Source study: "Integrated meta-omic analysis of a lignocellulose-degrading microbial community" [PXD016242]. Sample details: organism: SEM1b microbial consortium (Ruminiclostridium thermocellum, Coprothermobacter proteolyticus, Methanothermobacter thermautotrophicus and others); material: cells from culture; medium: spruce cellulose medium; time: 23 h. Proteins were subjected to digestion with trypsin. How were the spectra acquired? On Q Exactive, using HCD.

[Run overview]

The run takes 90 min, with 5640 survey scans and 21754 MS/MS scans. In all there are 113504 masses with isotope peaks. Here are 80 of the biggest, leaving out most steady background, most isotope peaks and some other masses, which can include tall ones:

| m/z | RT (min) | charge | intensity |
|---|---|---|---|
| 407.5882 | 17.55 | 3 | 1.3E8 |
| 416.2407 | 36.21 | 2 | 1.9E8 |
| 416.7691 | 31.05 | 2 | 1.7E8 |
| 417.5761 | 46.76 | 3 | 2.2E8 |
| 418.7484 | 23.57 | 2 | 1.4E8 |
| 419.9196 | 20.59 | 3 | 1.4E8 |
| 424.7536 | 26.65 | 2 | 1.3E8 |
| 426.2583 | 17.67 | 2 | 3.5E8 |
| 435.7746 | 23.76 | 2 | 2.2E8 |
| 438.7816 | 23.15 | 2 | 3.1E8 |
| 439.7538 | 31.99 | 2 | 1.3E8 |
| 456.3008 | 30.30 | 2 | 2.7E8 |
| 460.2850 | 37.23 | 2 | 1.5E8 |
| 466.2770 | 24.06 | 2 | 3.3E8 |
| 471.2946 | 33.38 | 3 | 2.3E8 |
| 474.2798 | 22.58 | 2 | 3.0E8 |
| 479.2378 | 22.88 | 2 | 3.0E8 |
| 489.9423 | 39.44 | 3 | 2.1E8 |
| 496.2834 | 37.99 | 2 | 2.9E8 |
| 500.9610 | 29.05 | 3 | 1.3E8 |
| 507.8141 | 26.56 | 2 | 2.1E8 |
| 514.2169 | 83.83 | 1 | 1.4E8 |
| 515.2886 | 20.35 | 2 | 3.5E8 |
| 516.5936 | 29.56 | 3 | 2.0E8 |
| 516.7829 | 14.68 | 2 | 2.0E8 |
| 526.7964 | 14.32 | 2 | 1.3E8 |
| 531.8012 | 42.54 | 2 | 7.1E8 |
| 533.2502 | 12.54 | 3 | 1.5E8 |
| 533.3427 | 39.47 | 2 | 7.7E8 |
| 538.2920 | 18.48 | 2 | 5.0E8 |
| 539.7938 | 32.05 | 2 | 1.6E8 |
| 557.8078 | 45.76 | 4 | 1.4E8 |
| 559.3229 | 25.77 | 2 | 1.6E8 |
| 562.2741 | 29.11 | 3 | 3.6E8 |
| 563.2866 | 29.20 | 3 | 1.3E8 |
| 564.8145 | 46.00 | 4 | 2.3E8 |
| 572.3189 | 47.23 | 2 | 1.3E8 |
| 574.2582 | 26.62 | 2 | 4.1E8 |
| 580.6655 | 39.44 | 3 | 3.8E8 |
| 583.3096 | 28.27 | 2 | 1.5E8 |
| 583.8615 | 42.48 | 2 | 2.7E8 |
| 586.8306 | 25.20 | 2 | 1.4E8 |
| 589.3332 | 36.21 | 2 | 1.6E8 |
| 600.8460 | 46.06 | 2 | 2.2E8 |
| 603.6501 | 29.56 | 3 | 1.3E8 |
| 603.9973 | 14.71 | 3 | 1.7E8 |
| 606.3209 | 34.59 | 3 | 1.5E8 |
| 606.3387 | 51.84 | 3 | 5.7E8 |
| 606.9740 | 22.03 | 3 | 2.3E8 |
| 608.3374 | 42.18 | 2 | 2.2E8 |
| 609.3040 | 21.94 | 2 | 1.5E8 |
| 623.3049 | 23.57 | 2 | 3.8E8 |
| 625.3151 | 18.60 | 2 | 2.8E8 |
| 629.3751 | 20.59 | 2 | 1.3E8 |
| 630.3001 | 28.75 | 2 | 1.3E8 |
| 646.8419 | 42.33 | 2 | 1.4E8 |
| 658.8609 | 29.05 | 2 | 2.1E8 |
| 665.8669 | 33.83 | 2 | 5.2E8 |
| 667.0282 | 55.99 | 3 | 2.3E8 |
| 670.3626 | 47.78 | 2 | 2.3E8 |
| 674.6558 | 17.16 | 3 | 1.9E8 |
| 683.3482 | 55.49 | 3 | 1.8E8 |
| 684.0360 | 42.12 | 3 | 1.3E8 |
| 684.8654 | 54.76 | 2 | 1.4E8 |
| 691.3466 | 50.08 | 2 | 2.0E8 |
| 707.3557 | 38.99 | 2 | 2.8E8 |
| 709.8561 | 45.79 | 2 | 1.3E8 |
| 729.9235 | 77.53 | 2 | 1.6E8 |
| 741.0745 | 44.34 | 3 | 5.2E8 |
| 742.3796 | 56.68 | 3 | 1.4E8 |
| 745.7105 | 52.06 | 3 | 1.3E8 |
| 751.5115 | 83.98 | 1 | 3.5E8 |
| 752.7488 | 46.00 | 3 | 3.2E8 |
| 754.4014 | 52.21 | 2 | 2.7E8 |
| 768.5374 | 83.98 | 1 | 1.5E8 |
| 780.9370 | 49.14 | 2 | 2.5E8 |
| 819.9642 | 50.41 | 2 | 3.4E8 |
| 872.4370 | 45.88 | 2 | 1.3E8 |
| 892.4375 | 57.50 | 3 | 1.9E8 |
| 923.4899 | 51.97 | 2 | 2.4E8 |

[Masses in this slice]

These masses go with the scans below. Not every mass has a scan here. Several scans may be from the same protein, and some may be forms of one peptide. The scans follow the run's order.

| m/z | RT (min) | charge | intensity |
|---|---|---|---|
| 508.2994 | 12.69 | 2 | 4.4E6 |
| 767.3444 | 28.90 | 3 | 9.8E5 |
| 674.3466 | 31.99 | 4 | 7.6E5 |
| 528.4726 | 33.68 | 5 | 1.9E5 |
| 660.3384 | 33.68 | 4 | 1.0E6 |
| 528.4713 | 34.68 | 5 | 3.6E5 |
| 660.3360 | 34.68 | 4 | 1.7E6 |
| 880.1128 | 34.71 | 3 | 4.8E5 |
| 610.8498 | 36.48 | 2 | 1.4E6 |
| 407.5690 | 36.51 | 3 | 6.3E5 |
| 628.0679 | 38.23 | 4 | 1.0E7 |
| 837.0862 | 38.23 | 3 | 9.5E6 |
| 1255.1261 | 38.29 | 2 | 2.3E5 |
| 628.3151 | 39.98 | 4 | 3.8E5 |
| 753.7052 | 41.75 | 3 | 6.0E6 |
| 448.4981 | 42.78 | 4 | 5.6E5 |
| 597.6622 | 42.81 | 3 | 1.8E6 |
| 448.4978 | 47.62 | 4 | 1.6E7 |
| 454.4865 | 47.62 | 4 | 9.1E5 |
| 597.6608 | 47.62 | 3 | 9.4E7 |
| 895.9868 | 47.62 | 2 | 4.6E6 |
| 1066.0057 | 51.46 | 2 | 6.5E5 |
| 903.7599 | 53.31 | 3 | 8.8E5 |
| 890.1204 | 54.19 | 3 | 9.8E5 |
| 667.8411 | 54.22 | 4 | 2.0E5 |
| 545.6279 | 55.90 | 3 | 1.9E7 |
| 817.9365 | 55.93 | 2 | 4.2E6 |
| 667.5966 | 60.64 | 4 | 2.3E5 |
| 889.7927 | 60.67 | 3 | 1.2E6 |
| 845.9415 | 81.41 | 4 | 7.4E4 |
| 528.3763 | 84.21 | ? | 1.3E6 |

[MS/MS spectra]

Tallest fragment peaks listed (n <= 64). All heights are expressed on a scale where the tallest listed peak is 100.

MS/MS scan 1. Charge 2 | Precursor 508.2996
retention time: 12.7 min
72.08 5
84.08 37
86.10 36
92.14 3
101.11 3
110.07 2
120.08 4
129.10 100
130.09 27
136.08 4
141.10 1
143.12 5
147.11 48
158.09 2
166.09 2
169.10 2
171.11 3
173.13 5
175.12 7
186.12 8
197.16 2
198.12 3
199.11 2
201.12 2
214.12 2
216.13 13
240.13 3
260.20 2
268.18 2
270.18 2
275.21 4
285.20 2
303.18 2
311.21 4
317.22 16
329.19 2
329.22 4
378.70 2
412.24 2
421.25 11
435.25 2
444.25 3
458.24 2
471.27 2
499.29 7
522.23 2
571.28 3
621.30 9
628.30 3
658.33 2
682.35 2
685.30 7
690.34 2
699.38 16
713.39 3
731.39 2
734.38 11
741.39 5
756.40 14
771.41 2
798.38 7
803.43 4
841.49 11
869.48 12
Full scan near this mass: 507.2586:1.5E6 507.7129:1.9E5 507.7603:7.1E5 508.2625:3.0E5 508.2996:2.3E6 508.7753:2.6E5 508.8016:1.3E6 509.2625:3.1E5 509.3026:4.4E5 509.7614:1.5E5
Ions assigned:
129.10  y1-H2O
147.11  y1
84.08  K-NH3 immonium
86.10  L/I immonium
130.09  y1-NH3
699.38  b6
317.22  y3
756.40  b7
869.48  b8
841.49  a8
499.29  precursor-H2O²⁺
101.11  a1
444.25  y8²⁺
378.70  b7²⁺
435.25  b8²⁺
260.20  y2
731.39  y7
285.20  b2
268.18  b2-NH3
471.27  b4
682.35  b6-NH3
Candidate peptides:
- KRGELDGIK (confident)

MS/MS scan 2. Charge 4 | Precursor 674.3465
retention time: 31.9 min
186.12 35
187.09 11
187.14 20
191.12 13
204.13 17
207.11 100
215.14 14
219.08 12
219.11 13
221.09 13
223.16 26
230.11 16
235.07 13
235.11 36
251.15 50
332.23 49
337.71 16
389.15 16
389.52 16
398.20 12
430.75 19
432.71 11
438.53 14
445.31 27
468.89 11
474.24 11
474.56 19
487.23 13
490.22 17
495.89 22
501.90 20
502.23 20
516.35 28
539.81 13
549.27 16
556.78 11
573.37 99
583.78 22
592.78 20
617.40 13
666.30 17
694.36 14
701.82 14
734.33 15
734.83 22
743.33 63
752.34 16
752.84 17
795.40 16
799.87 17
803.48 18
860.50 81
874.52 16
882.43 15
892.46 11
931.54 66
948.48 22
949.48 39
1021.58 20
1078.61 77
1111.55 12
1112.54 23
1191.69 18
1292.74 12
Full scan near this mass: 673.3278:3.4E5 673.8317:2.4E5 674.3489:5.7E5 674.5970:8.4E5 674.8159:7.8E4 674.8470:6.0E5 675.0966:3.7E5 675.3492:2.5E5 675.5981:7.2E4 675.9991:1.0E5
Ions assigned:
573.37  y5
860.50  y7
1078.61  y9
931.54  y8
743.33  b14-H2O²⁺
251.15  b2
332.23  y2
186.12  internal-KG
516.35  y4
445.31  y3
223.16  a2
583.78  b11-H2O²⁺
502.23  b14³⁺ iso1
187.14  internal-TI-CO
501.90  b14³⁺
592.78  b11²⁺
430.75  y7²⁺
1191.69  y10
752.84  b14²⁺ iso1
666.30  b12²⁺
799.87  b15-H2O²⁺
337.71  y6²⁺
795.40  b7
230.11  internal-TGA
549.27  b10²⁺
752.34  b14²⁺
882.43  b8
701.82  b13²⁺
694.36  b6
215.14  internal-TI
539.81  y9²⁺
191.12  internal-FA-CO
235.07  internal-SM[Oxidation]
219.11  internal-FA
1292.74  y11
398.20  b7²⁺
219.08  internal-M[Oxidation]A
432.71  b8-H2O²⁺
Candidate peptides:
- HLKGEETSTNSM[Oxidation]ATIFAWTGALK[Carbamidomethyl]K (tentative)
- HLKGEETSTNSM[Oxidation]ATIFAWTGALKK[Carbamidomethyl] (doubtful)

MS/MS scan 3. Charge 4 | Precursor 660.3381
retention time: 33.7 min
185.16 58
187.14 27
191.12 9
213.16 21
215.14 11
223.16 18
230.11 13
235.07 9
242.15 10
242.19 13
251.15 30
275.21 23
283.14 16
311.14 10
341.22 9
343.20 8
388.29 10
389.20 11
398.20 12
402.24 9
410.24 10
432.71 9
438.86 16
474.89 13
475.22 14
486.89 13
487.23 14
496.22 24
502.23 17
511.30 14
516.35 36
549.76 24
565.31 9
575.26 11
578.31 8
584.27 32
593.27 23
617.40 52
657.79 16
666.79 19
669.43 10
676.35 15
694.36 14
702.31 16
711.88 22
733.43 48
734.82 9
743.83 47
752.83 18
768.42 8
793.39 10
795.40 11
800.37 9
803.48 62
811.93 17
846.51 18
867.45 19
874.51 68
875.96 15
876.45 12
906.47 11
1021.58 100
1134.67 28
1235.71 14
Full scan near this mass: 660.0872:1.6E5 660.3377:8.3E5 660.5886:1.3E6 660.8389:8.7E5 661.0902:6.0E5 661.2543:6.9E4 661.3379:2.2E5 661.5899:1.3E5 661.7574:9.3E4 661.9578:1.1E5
Ions assigned:
1021.58  y9
874.51  y8
803.48  y7
617.40  y6
743.83  b14-H2O²⁺
516.35  y5
584.27  b11-H2O²⁺
251.15  b2
1134.67  y10
187.14  internal-TI-CO
549.76  b10²⁺
275.21  y2
593.27  b11²⁺
666.79  b12²⁺
223.16  a2
752.83  b14²⁺
502.23  b14³⁺
657.79  b12-H2O²⁺
702.31  b13²⁺
511.30  y9²⁺
694.36  b6
1235.71  y11
230.11  internal-TGA
242.19  internal-LK
398.20  b7²⁺
215.14  internal-TI
389.20  b7-H2O²⁺
795.40  b7
242.15  internal-GAL
388.29  y3
565.31  b5
800.37  b15-H2O²⁺
402.24  y7²⁺
432.71  b8-H2O²⁺
235.07  internal-SM[Oxidation]
343.20  internal-TGAL
Candidate peptides:
- HLKGEETSTN[Deamidated]SM[Oxidation]ATIFAWTGALKK (fairly confident)

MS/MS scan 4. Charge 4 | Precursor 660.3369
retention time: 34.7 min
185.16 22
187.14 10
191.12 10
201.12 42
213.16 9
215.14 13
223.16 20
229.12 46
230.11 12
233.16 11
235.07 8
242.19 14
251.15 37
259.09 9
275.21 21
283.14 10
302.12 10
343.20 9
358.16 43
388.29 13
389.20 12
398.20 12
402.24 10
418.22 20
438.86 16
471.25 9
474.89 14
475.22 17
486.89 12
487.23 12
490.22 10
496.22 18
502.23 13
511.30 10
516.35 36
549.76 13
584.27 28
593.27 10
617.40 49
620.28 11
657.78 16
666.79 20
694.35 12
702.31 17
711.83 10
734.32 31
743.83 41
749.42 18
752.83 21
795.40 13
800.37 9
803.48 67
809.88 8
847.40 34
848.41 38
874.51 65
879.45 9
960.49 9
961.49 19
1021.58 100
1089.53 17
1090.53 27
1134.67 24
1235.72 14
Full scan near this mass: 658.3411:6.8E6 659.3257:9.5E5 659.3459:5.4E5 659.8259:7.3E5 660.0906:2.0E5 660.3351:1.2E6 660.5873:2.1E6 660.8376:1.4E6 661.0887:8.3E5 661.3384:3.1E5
Same precursor as scan 3. The peaks in common include scan 3's y6, y7, y7²⁺, y8, y9, y9²⁺, y10 and y11.
Ions assigned:
1021.58  y9
803.48  y7
874.51  y8
617.40  y6
743.83  b14-H2O²⁺
251.15  b2
516.35  y5
584.27  b11-H2O²⁺
1134.67  y10
275.21  y2
752.83  b14²⁺
223.16  a2
666.79  b12²⁺
702.31  b13²⁺
657.78  b12-H2O²⁺
242.19  internal-LK
1235.72  y11
215.14  internal-TI
795.40  b7
549.76  b10²⁺
502.23  b14³⁺
388.29  y3
389.20  b7-H2O²⁺
398.20  b7²⁺
694.35  b6
230.11  internal-TGA
511.30  y9²⁺
593.27  b11²⁺
187.14  internal-TI-CO
402.24  y7²⁺
800.37  b15-H2O²⁺
259.09  internal-EE
343.20  internal-TGAL
235.07  internal-SM[Oxidation]
Candidate peptides:
- HLKGEETSTN[Deamidated]SM[Oxidation]ATIFAWTGALKK (fairly confident)

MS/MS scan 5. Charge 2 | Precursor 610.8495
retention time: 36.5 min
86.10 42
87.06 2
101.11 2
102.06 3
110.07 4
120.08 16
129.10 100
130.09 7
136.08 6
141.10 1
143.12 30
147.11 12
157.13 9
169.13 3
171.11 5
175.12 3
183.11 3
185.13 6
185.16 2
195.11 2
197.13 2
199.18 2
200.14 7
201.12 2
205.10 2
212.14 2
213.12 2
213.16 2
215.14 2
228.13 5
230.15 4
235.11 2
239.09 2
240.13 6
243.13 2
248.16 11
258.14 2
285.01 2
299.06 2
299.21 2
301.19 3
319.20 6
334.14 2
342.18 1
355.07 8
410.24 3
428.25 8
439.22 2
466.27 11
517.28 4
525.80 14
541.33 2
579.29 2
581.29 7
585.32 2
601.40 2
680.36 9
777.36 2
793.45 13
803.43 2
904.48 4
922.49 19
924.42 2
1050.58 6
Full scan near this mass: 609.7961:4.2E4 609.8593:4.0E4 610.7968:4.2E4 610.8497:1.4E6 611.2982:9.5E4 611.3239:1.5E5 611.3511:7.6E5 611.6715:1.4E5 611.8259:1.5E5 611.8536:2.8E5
Ions assigned:
129.10  y1-H2O
86.10  L/I immonium
143.12  a2
922.49  y8
120.08  F immonium
525.80  y9²⁺
793.45  y7
147.11  y1
466.27  y4
248.16  y2
680.36  y6
428.25  b4
581.29  y5
130.09  y1-NH3
1050.58  y9
240.13  internal-KE-H2O
319.20  y3
171.11  b2
904.48  y8-H2O
230.15  y2-H2O
517.28  y9-NH3²⁺
301.19  y3-H2O
102.06  E immonium
410.24  b4-H2O
541.33  b5
258.14  internal-KE
101.11  K immonium
243.13  internal-EL
334.14  internal-DFA
299.21  b3
215.14  internal-EL-CO
185.16  internal-LV-CO
213.16  internal-LV
Candidate peptides:
- GIKELVDFATK (confident)

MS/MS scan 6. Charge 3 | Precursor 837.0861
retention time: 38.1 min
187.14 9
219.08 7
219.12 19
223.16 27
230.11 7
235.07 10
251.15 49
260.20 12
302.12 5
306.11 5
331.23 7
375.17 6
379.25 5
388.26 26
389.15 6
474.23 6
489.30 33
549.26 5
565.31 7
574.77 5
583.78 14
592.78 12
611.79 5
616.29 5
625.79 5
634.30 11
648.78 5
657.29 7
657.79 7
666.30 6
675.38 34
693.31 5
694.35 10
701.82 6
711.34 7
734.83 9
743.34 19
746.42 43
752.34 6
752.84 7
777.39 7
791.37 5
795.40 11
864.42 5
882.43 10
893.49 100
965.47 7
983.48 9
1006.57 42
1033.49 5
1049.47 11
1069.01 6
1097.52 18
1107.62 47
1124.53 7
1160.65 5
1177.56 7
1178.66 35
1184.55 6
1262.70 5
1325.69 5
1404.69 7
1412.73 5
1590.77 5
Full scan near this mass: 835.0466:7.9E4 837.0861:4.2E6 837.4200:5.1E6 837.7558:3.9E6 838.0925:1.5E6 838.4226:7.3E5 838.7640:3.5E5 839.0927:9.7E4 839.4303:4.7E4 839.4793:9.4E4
Compared with scan 4, the neutral mass is about 129.08 Da lighter. The peaks in common include scan 4's b2, b6 and b7.
Ions assigned:
893.49  y8
251.15  b2
1107.62  y10
746.42  y7
1006.57  y9
1178.66  y11
675.38  y6
489.30  y5
223.16  a2
388.26  y4
743.34  b14-H2O²⁺
1097.52  b10
583.78  b11-H2O²⁺
592.78  b11²⁺
260.20  y2
795.40  b7
235.07  internal-SM[Oxidation]
882.43  b8
694.35  b6
983.48  b9
331.23  y3
777.39  b7-H2O
657.79  b12-NH3²⁺
219.08  internal-M[Oxidation]A
965.47  b9-H2O
565.31  b5
752.84  b14²⁺ iso1
657.29  b12-H2O²⁺
230.11  internal-TGA
701.82  b13²⁺
666.30  b12²⁺
1184.55  b11
752.34  b14²⁺
1412.73  y13
549.26  b10²⁺
306.11  internal-SM[Oxidation]A
864.42  b8-H2O
1325.69  y12
693.31  b13-NH3²⁺
1160.65  y11-H2O
379.25  b3
Candidate peptides:
- HLKGEETSTNSM[Oxidation]ATIFAWTGALK (confident)

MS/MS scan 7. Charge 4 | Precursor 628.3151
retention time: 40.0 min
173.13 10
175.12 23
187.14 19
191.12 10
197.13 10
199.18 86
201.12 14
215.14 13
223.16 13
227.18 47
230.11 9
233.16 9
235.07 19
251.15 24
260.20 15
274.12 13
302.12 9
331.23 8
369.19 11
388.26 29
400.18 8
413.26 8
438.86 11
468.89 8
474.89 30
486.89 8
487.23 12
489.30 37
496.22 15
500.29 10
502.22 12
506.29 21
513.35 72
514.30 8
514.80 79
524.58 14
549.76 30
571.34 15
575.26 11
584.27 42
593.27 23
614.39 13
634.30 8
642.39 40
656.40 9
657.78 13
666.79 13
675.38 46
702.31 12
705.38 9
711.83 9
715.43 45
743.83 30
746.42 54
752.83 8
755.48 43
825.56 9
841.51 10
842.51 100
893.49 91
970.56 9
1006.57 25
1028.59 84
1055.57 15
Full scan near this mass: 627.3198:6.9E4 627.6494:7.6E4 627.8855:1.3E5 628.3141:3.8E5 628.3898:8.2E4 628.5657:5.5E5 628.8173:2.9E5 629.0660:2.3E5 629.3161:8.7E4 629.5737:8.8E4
Compared with scan 6, this peptide measures about 0.99 Da heavier. The peaks in common include scan 6's y2, y3, y4, y5, y6, y7, y8 and y9. Moved by the same mass, divided by the ion's charge: scan 6's b10²⁺ to 549.76, b11²⁺ to 593.27, b12²⁺ to 666.79, b13²⁺ to 702.31, b14²⁺ to 752.83.
Ions assigned:
893.49  y8
746.42  y7
675.38  y6
584.27  b11-H2O²⁺
489.30  y5
743.83  b14-H2O²⁺
549.76  b10²⁺
388.26  y4
1006.57  y9
251.15  b2
593.27  b11²⁺
260.20  y2
223.16  a2
666.79  b12²⁺
657.78  b12-H2O²⁺
702.31  b13²⁺
502.22  b14³⁺
230.11  internal-TGA
331.23  y3
752.83  b14²⁺
Candidate peptides:
- HLKGEETSTN[Deamidated]SM[Oxidation]ATIFAWTGALK (fairly confident)

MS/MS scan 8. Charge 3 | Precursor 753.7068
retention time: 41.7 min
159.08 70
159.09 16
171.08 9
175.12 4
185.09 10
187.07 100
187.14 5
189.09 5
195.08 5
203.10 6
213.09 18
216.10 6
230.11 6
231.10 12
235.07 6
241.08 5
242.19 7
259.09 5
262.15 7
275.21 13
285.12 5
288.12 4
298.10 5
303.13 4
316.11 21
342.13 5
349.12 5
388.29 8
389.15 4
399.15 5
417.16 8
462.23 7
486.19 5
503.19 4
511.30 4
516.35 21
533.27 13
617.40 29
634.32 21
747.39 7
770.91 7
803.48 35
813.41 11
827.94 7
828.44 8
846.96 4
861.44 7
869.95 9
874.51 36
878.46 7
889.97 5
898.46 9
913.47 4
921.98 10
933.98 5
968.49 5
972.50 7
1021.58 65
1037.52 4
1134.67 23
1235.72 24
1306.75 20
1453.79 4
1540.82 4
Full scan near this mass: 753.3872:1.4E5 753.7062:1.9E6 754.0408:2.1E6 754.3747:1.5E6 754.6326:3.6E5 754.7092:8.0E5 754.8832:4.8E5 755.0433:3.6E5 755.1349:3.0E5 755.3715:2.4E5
Compared with scan 4, this peptide measures about 379.22 Da lighter. Shared peaks include that scan's y5, y6, y7, y8, y9, y9²⁺, y10 and y11.
Ions assigned:
187.07  b2
159.08  a2
1021.58  y9
874.51  y8
803.48  y7
617.40  y6
1235.72  y11
1134.67  y10
516.35  y5
316.11  b3
1306.75  y12
213.09  internal-ET-H2O
159.09  W immonium
275.21  y2
231.10  internal-ET
921.98  y17²⁺
171.08  internal-TS-H2O
869.95  y16-NH3²⁺
388.29  y3
417.16  b4
828.44  y15²⁺ iso1
878.46  y16²⁺
972.50  y18²⁺
770.91  y14²⁺
827.94  y15²⁺
242.19  internal-LK
203.10  internal-ET-CO
235.07  internal-SM[Oxidation]
216.10  internal-TN
230.11  internal-TGA
399.15  b4-H2O
285.12  internal-STN-H2O
889.97  y17-CH4SO²⁺
241.08  internal-EE-H2O
259.09  internal-EE
298.10  b3-H2O
189.09  internal-TS
486.19  b5-H2O
349.12  internal-NSM[Oxidation]
511.30  y9²⁺
1540.82  y14
913.47  y17-NH3²⁺
1453.79  y13
303.13  internal-STN
288.12  a3
Candidate peptides:
- GEETSTNSM[Oxidation]ATIFAWTGALKK (confident)

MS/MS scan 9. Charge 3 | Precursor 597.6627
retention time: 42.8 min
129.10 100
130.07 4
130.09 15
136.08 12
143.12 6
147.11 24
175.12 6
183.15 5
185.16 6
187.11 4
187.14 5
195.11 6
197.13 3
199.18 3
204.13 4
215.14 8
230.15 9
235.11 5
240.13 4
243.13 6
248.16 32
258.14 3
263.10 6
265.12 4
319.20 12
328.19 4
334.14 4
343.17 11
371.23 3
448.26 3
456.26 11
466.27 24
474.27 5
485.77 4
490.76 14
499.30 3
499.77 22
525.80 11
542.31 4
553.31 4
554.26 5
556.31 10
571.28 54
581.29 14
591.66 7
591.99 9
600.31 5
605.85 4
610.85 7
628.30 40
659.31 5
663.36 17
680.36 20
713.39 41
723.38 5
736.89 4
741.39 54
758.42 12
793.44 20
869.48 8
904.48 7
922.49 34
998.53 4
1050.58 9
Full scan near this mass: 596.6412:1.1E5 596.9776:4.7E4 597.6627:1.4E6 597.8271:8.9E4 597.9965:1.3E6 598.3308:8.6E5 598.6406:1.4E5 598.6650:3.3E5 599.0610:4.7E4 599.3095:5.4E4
Compared with scan 5, this peptide measures about 570.28 Da heavier. Recurring here: that scan's y3, y4, y5, y6, y7, y8, y9 and y9²⁺. Shifted by that mass: scan 5's b2 to 741.39 (b7 here), b3 to 869.48 (b8 here), b4 to 998.53 (b9 here).
Ions assigned:
129.10  y1-H2O
741.39  b7
571.28  b5
713.39  a7
628.30  b6
922.49  y8
248.16  y2
147.11  y1
466.27  y4
499.77  b9²⁺
680.36  y6
793.44  y7
663.36  b12²⁺
130.09  y1-NH3
581.29  y5
490.76  b9-H2O²⁺
319.20  y3
456.26  b4
525.80  y9²⁺
343.17  b3
556.31  b10²⁺
591.99  precursor-H2O³⁺ iso1
230.15  y2-H2O
1050.58  y9
869.48  b8
215.14  internal-EL-CO
904.48  y8-H2O
610.85  y11²⁺
591.66  precursor-H2O³⁺
243.13  internal-EL
263.10  internal-DF
235.11  internal-DF-CO
723.38  b7-H2O
554.26  b5-NH3
600.31  a6
240.13  internal-KE-H2O
334.14  internal-DFA
605.85  b11²⁺
328.19  internal-LVD
998.53  b9
736.89  b13²⁺
371.23  internal-IKE
258.14  internal-KE
448.26  y4-H2O
Candidate peptides:
- RGELDGIKELVDFATK (confident)

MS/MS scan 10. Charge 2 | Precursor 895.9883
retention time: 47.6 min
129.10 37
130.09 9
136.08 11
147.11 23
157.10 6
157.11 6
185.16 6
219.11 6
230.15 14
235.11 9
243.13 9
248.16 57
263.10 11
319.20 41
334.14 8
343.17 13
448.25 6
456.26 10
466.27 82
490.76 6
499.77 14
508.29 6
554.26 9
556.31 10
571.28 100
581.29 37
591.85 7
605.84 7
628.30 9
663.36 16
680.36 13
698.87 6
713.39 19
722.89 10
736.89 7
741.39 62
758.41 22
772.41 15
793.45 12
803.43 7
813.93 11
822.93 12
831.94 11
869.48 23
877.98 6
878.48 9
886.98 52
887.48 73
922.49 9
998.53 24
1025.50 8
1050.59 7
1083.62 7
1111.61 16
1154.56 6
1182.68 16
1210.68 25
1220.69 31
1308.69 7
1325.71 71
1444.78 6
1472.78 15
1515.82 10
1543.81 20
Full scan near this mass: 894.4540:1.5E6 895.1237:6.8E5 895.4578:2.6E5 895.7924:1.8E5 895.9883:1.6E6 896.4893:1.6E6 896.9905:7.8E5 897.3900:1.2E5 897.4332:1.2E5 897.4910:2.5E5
Same neutral mass as scan 9, at another charge, but 5 min later. The peaks in common include that scan's y2, y3, y4, y5, y6, y7, y8 and y9.
Ions assigned:
571.28  b5
466.27  y4
887.48  precursor-NH3²⁺
1325.71  b12
741.39  b7
248.16  y2
886.98  precursor-H2O²⁺
319.20  y3
581.29  y5
129.10  y1-H2O
1220.69  y11
1210.68  b11
998.53  b9
147.11  y1
869.48  b8
1543.81  b14
713.39  a7
1182.68  a11
1111.61  b10
663.36  b12²⁺
1472.78  b13
772.41  b14²⁺
230.15  y2-H2O
499.77  b9²⁺
680.36  y6
343.17  b3
822.93  b15²⁺
793.45  y7
263.10  internal-DF
813.93  b15-H2O²⁺
456.26  b4
1515.82  a14
556.31  b10²⁺
130.09  y1-NH3
628.30  b6
554.26  b5-NH3
243.13  internal-EL
922.49  y8
235.11  internal-DF-CO
334.14  internal-DFA
736.89  b13²⁺
1308.69  b12-NH3
1050.59  y9
605.84  b11²⁺
1083.62  a10
490.76  b9-H2O²⁺
448.25  y4-H2O
219.11  internal-FA
1444.78  a13
Candidate peptides:
- RGELDGIKELVDFATK (confident)

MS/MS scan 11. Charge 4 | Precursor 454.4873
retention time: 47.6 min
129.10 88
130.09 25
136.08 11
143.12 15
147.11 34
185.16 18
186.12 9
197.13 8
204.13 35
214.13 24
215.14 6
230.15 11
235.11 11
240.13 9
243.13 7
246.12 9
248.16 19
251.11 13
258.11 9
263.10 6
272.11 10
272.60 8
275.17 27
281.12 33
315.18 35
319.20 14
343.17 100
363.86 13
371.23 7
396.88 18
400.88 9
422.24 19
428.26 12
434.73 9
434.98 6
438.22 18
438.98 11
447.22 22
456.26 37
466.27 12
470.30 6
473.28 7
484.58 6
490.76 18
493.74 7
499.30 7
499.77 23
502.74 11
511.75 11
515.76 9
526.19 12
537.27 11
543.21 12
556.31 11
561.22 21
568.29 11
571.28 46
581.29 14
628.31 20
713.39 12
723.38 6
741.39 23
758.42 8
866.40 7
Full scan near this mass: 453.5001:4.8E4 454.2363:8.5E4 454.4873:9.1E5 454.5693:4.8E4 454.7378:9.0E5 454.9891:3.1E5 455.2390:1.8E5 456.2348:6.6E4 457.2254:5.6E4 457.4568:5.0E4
Relative to scan 9, this peptide measures about 23.95 Da heavier. The peaks in common include scan 9's b5, b6, b7, y1, y2, y3, y4 and y5. Shifted by that mass, divided by the ion's charge: scan 9's b9²⁺ to 511.75, b10²⁺ to 568.29.
Ions assigned:
343.17  b3
129.10  y1-H2O
571.28  b5
456.26  b4
315.18  a3
147.11  y1
130.09  y1-NH3
214.13  b2
741.39  b7
628.31  b6
248.16  y2
581.29  y5
319.20  y3
428.26  a4
466.27  y4
713.39  a7
511.75  b9²⁺
235.11  internal-DF-CO
568.29  b10²⁺
230.15  y2-H2O
502.74  b9-H2O²⁺
243.13  internal-EL
263.10  internal-DF
215.14  internal-EL-CO
723.38  b7-H2O
Candidate peptides:
- RGELDGIKELVDFATK + an aluminium ion in place of three protons (+23.958 Da) (site open) (fairly confident)

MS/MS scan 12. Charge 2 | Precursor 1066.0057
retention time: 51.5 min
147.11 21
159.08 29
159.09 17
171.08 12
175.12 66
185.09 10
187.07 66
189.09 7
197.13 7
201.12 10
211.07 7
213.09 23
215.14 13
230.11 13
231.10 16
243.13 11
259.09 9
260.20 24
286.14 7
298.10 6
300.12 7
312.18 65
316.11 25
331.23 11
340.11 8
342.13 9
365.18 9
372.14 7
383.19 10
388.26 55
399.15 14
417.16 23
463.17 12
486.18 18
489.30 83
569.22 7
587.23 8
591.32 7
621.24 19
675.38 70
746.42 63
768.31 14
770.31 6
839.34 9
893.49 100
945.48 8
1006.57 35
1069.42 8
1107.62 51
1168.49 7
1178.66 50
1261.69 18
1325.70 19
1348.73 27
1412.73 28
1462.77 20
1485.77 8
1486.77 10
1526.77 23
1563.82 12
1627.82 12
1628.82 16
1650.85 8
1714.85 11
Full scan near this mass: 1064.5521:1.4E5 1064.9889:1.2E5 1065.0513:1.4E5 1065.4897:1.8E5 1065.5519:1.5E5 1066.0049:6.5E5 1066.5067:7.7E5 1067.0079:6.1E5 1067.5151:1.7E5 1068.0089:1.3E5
Compared with scan 8, this peptide measures about 128.10 Da lighter. The peaks in common include scan 8's b2, b3 and b4. Moved by the same mass: that scan's y3 to 260.20 (y2 here), y5 to 388.26 (y4 here), y6 to 489.30 (y5 here), y7 to 675.38 (y6 here), y8 to 746.42 (y7 here).
Ions assigned:
893.49  y8
489.30  y5
675.38  y6
187.07  b2
746.42  y7
388.26  y4
1107.62  y10
1178.66  y11
1006.57  y9
159.08  a2
1412.73  y13
1348.73  y13-CH4SO
316.11  b3
260.20  y2
1526.77  y14
213.09  internal-ET-H2O
417.16  b4
147.11  y1
1462.77  y14-CH4SO
1325.70  y12
1261.69  y12-CH4SO
486.18  b5-H2O
159.09  W immonium
231.10  internal-ET
1628.82  y15 iso1
399.15  b4-H2O
230.11  internal-TGA
215.14  internal-TI
171.08  internal-TS-H2O
1563.82  y15-CH4SO
1627.82  y15
1714.85  y16
331.23  y3
259.09  internal-EE
587.23  b6-H2O
1650.85  y16-CH4SO
189.09  internal-TS
197.13  internal-TI-H2O
298.10  b3-H2O
Candidate peptides:
- GEETSTNSM[Oxidation]ATIFAWTGALK (confident)

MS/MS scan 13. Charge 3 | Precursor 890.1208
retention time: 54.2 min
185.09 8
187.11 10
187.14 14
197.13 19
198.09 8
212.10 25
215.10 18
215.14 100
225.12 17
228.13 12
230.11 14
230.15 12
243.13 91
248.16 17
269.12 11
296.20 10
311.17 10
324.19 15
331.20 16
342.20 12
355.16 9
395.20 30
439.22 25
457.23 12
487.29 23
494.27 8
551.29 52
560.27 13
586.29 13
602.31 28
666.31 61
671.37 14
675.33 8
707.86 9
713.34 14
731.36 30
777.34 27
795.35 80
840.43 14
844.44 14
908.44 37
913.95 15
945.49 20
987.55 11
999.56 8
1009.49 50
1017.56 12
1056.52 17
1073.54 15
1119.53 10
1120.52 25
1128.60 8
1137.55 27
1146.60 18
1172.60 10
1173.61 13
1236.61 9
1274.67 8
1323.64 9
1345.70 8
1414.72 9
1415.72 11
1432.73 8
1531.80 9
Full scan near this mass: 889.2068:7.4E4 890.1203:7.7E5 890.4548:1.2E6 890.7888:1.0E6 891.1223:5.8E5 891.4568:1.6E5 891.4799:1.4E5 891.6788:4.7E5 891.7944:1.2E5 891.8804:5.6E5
Ions assigned:
215.14  a2
243.13  b2
795.35  y7
666.31  y6
551.29  y5
1009.49  y9
908.44  y8
395.20  y3
731.36  y7-CH4SO
602.31  y6-CH4SO
777.34  y7-H2O
1137.55  y10
212.10  internal-QT-H2O
1120.52  y10-NH3
439.22  b4-H2O
487.29  y5-CH4SO
945.49  y9-CH4SO
1146.60  b10
215.10  internal-VD
225.12  b2-H2O
248.16  y2
331.20  y3-CH4SO
324.19  b3-H2O
1073.54  y10-CH4SO
230.11  internal-QT
844.44  y8-CH4SO
560.27  y10-H2O²⁺
586.29  b5-H2O
457.23  b4
230.15  y2-H2O
228.13  internal-VQ
1017.56  b9
342.20  b3
1415.72  b13-H2O iso1
1119.53  y10-H2O
187.11  internal-SV
1236.61  y11
707.86  b13-H2O²⁺
1414.72  b13-H2O
1323.64  y12
1531.80  b14
1345.70  b12
1128.60  b10-H2O
675.33  b6
1274.67  b11
494.27  y4
1432.73  b13
999.56  b9-H2O
Candidate peptides:
- ELVDFATKLEQASVQTIEN[Deamidated]GVM[Oxidation]TK (confident)

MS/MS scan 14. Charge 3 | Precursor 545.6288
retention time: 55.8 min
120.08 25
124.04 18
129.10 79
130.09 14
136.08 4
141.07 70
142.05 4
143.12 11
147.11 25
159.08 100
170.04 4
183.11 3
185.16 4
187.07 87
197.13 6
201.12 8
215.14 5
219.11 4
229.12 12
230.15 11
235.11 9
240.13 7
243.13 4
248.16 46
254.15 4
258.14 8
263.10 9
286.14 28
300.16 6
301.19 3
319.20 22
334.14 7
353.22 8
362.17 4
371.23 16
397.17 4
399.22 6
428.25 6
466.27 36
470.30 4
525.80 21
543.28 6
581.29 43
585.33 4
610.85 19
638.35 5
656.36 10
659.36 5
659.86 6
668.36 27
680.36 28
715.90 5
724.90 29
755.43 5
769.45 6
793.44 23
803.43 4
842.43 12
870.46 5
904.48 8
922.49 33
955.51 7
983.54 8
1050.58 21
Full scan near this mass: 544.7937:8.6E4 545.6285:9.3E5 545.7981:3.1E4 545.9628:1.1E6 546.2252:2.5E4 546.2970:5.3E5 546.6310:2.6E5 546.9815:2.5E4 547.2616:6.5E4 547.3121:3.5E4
Against scan 10, the neutral mass is about 156.10 Da lighter. Shared peaks include scan 10's y2, y3, y4, y5, y6, y7, y8 and y9. Shifted by that mass: scan 10's b3 to 187.07 (b2 here), b4 to 300.16 (b3 here), b9 to 842.43 (b8 here), b10 to 955.51 (b9 here).
Ions assigned:
159.08  a2
187.07  b2
129.10  y1-H2O
248.16  y2
581.29  y5
466.27  y4
922.49  y8
724.90  y13²⁺
286.14  internal-LDG
680.36  y6
668.36  y12²⁺
120.08  F immonium
147.11  y1
793.44  y7
319.20  y3
525.80  y9²⁺
1050.58  y9
610.85  y11²⁺
371.23  internal-IKE
130.09  y1-NH3
229.12  internal-LD
842.43  b8
230.15  y2-H2O
263.10  internal-DF
235.11  internal-DF-CO
904.48  y8-H2O
353.22  internal-IKE-H2O
258.14  internal-KE
201.12  internal-LD-CO
955.51  b9
240.13  internal-KE-H2O
334.14  internal-DFA
300.16  b3
659.86  y12-H2O²⁺ iso1
428.25  internal-GIKE
399.22  internal-LDGI
715.90  y13-H2O²⁺
215.14  internal-EL-CO
659.36  y12-H2O²⁺
470.30  internal-KELV
219.11  internal-FA
243.13  internal-EL
362.17  internal-VDF
397.17  b4-H2O
301.19  y3-H2O
Candidate peptides:
- GELDGIKELVDFATK (confident)

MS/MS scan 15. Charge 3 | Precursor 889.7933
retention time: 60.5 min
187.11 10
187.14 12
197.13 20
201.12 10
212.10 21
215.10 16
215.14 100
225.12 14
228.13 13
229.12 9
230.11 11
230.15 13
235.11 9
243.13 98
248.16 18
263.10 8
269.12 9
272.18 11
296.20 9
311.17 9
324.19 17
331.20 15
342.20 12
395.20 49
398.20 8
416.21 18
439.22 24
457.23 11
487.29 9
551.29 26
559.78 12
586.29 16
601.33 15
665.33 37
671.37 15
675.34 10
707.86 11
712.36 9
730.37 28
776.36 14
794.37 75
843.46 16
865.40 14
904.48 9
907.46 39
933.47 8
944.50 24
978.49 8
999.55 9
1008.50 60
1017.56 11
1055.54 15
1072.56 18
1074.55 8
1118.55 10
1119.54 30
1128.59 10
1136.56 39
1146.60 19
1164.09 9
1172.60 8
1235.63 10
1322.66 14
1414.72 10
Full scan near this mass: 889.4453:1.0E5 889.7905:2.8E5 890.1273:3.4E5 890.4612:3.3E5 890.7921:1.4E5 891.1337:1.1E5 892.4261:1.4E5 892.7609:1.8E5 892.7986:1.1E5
Against scan 13, the neutral mass is about 0.98 Da lighter. Shared peaks include that scan's b3, b4, b6, b9, b10, y2, y3 and y5. Shifted by that mass: that scan's y6 to 665.33, y7 to 794.37, y8 to 907.46, y9 to 1008.50, y10 to 1136.56.
Ions assigned:
215.14  a2
243.13  b2
794.37  y7
1008.50  y9
395.20  y3
1136.56  y10
907.46  y8
665.33  y6
1119.54  y10-NH3
730.37  y7-CH4SO
551.29  y5
439.22  b4-H2O
944.50  y9-CH4SO
212.10  internal-QT-H2O
1146.60  b10
416.21  internal-SVQT
1072.56  y10-CH4SO
248.16  y2
324.19  b3-H2O
586.29  b5-H2O
843.46  y8-CH4SO
215.10  internal-VD
331.20  y3-CH4SO
601.33  y6-CH4SO
225.12  b2-H2O
776.36  y7-H2O
1322.66  y12
228.13  internal-VQ
230.15  y2-H2O
559.78  y10-H2O²⁺
342.20  b3
1017.56  b9
457.23  b4
230.11  internal-QT
707.86  b13-H2O²⁺
187.11  internal-SV
1118.55  y10-H2O
675.34  b6
1414.72  b13-H2O
1235.63  y11
1128.59  b10-H2O
235.11  internal-DF-CO
487.29  y5-CH4SO
904.48  b8
999.55  b9-H2O
263.10  internal-DF
Candidate peptides:
- ELVDFATKLEQASVQTIENGVM[Oxidation]TK (confident)

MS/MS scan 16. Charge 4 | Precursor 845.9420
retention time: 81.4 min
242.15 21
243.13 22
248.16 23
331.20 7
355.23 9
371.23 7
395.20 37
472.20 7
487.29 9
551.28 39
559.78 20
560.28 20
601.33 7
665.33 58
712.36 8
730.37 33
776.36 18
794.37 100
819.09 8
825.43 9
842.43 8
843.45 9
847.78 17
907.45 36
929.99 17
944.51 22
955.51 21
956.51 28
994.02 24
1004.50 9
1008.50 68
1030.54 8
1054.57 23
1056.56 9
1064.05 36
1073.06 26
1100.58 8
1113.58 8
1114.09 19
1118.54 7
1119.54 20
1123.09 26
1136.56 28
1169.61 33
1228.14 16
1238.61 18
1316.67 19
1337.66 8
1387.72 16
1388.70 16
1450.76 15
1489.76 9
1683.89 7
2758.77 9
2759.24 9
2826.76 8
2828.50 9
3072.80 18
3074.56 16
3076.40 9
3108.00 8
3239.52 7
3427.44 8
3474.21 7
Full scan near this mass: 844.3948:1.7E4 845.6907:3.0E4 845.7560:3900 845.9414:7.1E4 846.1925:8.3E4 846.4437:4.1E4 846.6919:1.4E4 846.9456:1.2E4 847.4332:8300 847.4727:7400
Ions assigned:
794.37  y7
1008.50  y9
665.33  y6
551.28  y5
395.20  y3
907.45  y8
1064.05  b20-H2O²⁺
1169.61  b11
730.37  y7-CH4SO
956.51  b9 iso1
1136.56  y10
1073.06  b20²⁺
994.02  b18²⁺
1054.57  b10
248.16  y2
944.51  y9-CH4SO
243.13  internal-EL
955.51  b9
1119.54  y10-NH3
560.28  y10-H2O²⁺ iso1
559.78  y10-H2O²⁺
1316.67  b12
1114.09  b21-NH3²⁺
776.36  y7-H2O
929.99  b17²⁺
1228.14  b23-H2O²⁺
1387.72  b13
487.29  y5-CH4SO
842.43  b8
1113.58  b21-H2O²⁺
601.33  y6-CH4SO
331.20  y3-CH4SO
472.20  b5
1118.54  y10-H2O
371.23  internal-IKE
Candidate peptides:
- GELDGIKELVDFATKLEQASVQTIENGVM[Oxidation]TK isolated at M+1 (confident)

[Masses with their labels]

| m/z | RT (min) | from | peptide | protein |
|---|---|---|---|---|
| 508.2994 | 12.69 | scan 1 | KRGELDGIK | Isocitrate dehydrogenase [NADP] (A3DC45) |
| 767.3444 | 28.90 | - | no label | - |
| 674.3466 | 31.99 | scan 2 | HLKGEETSTNSM[Oxidation]ATIFAWTGALK[Carbamidomethyl]K (only a guess) | Isocitrate dehydrogenase [NADP] (A3DC45), if the peptide is right |
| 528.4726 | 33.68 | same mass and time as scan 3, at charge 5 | HLKGEETSTN[Deamidated]SM[Oxidation]ATIFAWTGALKK | Isocitrate dehydrogenase [NADP] (A3DC45) |
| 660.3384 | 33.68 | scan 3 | HLKGEETSTN[Deamidated]SM[Oxidation]ATIFAWTGALKK | Isocitrate dehydrogenase [NADP] (A3DC45) |
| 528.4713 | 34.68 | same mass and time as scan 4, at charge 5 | HLKGEETSTN[Deamidated]SM[Oxidation]ATIFAWTGALKK | Isocitrate dehydrogenase [NADP] (A3DC45) |
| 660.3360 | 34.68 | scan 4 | HLKGEETSTN[Deamidated]SM[Oxidation]ATIFAWTGALKK | Isocitrate dehydrogenase [NADP] (A3DC45) |
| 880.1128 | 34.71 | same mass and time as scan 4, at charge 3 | HLKGEETSTN[Deamidated]SM[Oxidation]ATIFAWTGALKK | Isocitrate dehydrogenase [NADP] (A3DC45) |
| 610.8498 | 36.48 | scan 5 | GIKELVDFATK | Isocitrate dehydrogenase [NADP] (A3DC45) |
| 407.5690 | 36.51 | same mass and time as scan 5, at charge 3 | GIKELVDFATK | Isocitrate dehydrogenase [NADP] (A3DC45) |
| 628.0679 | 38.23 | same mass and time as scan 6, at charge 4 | HLKGEETSTNSM[Oxidation]ATIFAWTGALK | Isocitrate dehydrogenase [NADP] (A3DC45) |
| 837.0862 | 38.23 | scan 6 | HLKGEETSTNSM[Oxidation]ATIFAWTGALK | Isocitrate dehydrogenase [NADP] (A3DC45) |
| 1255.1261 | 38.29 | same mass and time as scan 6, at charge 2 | HLKGEETSTNSM[Oxidation]ATIFAWTGALK | Isocitrate dehydrogenase [NADP] (A3DC45) |
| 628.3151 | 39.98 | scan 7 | HLKGEETSTN[Deamidated]SM[Oxidation]ATIFAWTGALK | Isocitrate dehydrogenase [NADP] (A3DC45) |
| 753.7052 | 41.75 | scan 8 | GEETSTNSM[Oxidation]ATIFAWTGALKK | Isocitrate dehydrogenase [NADP] (A3DC45) |
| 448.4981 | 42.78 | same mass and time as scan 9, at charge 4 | RGELDGIKELVDFATK | Isocitrate dehydrogenase [NADP] (A3DC45) |
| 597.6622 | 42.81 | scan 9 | RGELDGIKELVDFATK | Isocitrate dehydrogenase [NADP] (A3DC45) |
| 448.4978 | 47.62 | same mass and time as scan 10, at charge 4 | RGELDGIKELVDFATK | Isocitrate dehydrogenase [NADP] (A3DC45) |
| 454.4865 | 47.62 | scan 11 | RGELDGIKELVDFATK and an aluminium ion in place of three protons (+23.958 Da), position not fixed by the fragments | Isocitrate dehydrogenase [NADP] (A3DC45) |
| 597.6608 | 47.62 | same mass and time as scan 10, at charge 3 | RGELDGIKELVDFATK | Isocitrate dehydrogenase [NADP] (A3DC45) |
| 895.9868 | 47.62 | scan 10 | RGELDGIKELVDFATK | Isocitrate dehydrogenase [NADP] (A3DC45) |
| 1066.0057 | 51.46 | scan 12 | GEETSTNSM[Oxidation]ATIFAWTGALK | Isocitrate dehydrogenase [NADP] (A3DC45) |
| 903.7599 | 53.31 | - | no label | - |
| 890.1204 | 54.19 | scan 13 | ELVDFATKLEQASVQTIEN[Deamidated]GVM[Oxidation]TK | Isocitrate dehydrogenase [NADP] (A3DC45) |
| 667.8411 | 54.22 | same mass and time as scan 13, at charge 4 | ELVDFATKLEQASVQTIEN[Deamidated]GVM[Oxidation]TK | Isocitrate dehydrogenase [NADP] (A3DC45) |
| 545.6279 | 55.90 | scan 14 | GELDGIKELVDFATK | Isocitrate dehydrogenase [NADP] (A3DC45) |
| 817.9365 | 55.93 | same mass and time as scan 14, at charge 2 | GELDGIKELVDFATK | Isocitrate dehydrogenase [NADP] (A3DC45) |
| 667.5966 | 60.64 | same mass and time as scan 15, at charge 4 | ELVDFATKLEQASVQTIENGVM[Oxidation]TK | Isocitrate dehydrogenase [NADP] (A3DC45) |
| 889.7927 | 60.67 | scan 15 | ELVDFATKLEQASVQTIENGVM[Oxidation]TK | Isocitrate dehydrogenase [NADP] (A3DC45) |
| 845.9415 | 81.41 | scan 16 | GELDGIKELVDFATKLEQASVQTIENGVM[Oxidation]TK isolated at M+1 | Isocitrate dehydrogenase [NADP] (A3DC45) |
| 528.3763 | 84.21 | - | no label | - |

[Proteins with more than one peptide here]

- Scans 1, 3, 4, 5, 6, 7, 8, 9, 10, 11, 12, 13, 14, 15 and 16: 10 peptides of Isocitrate dehydrogenase [NADP] (Cthe_0285, A3DC45, Acetivibrio thermocellus). These scans cover residues 316-371 of its 402 residues. Scan 2 may belong here too.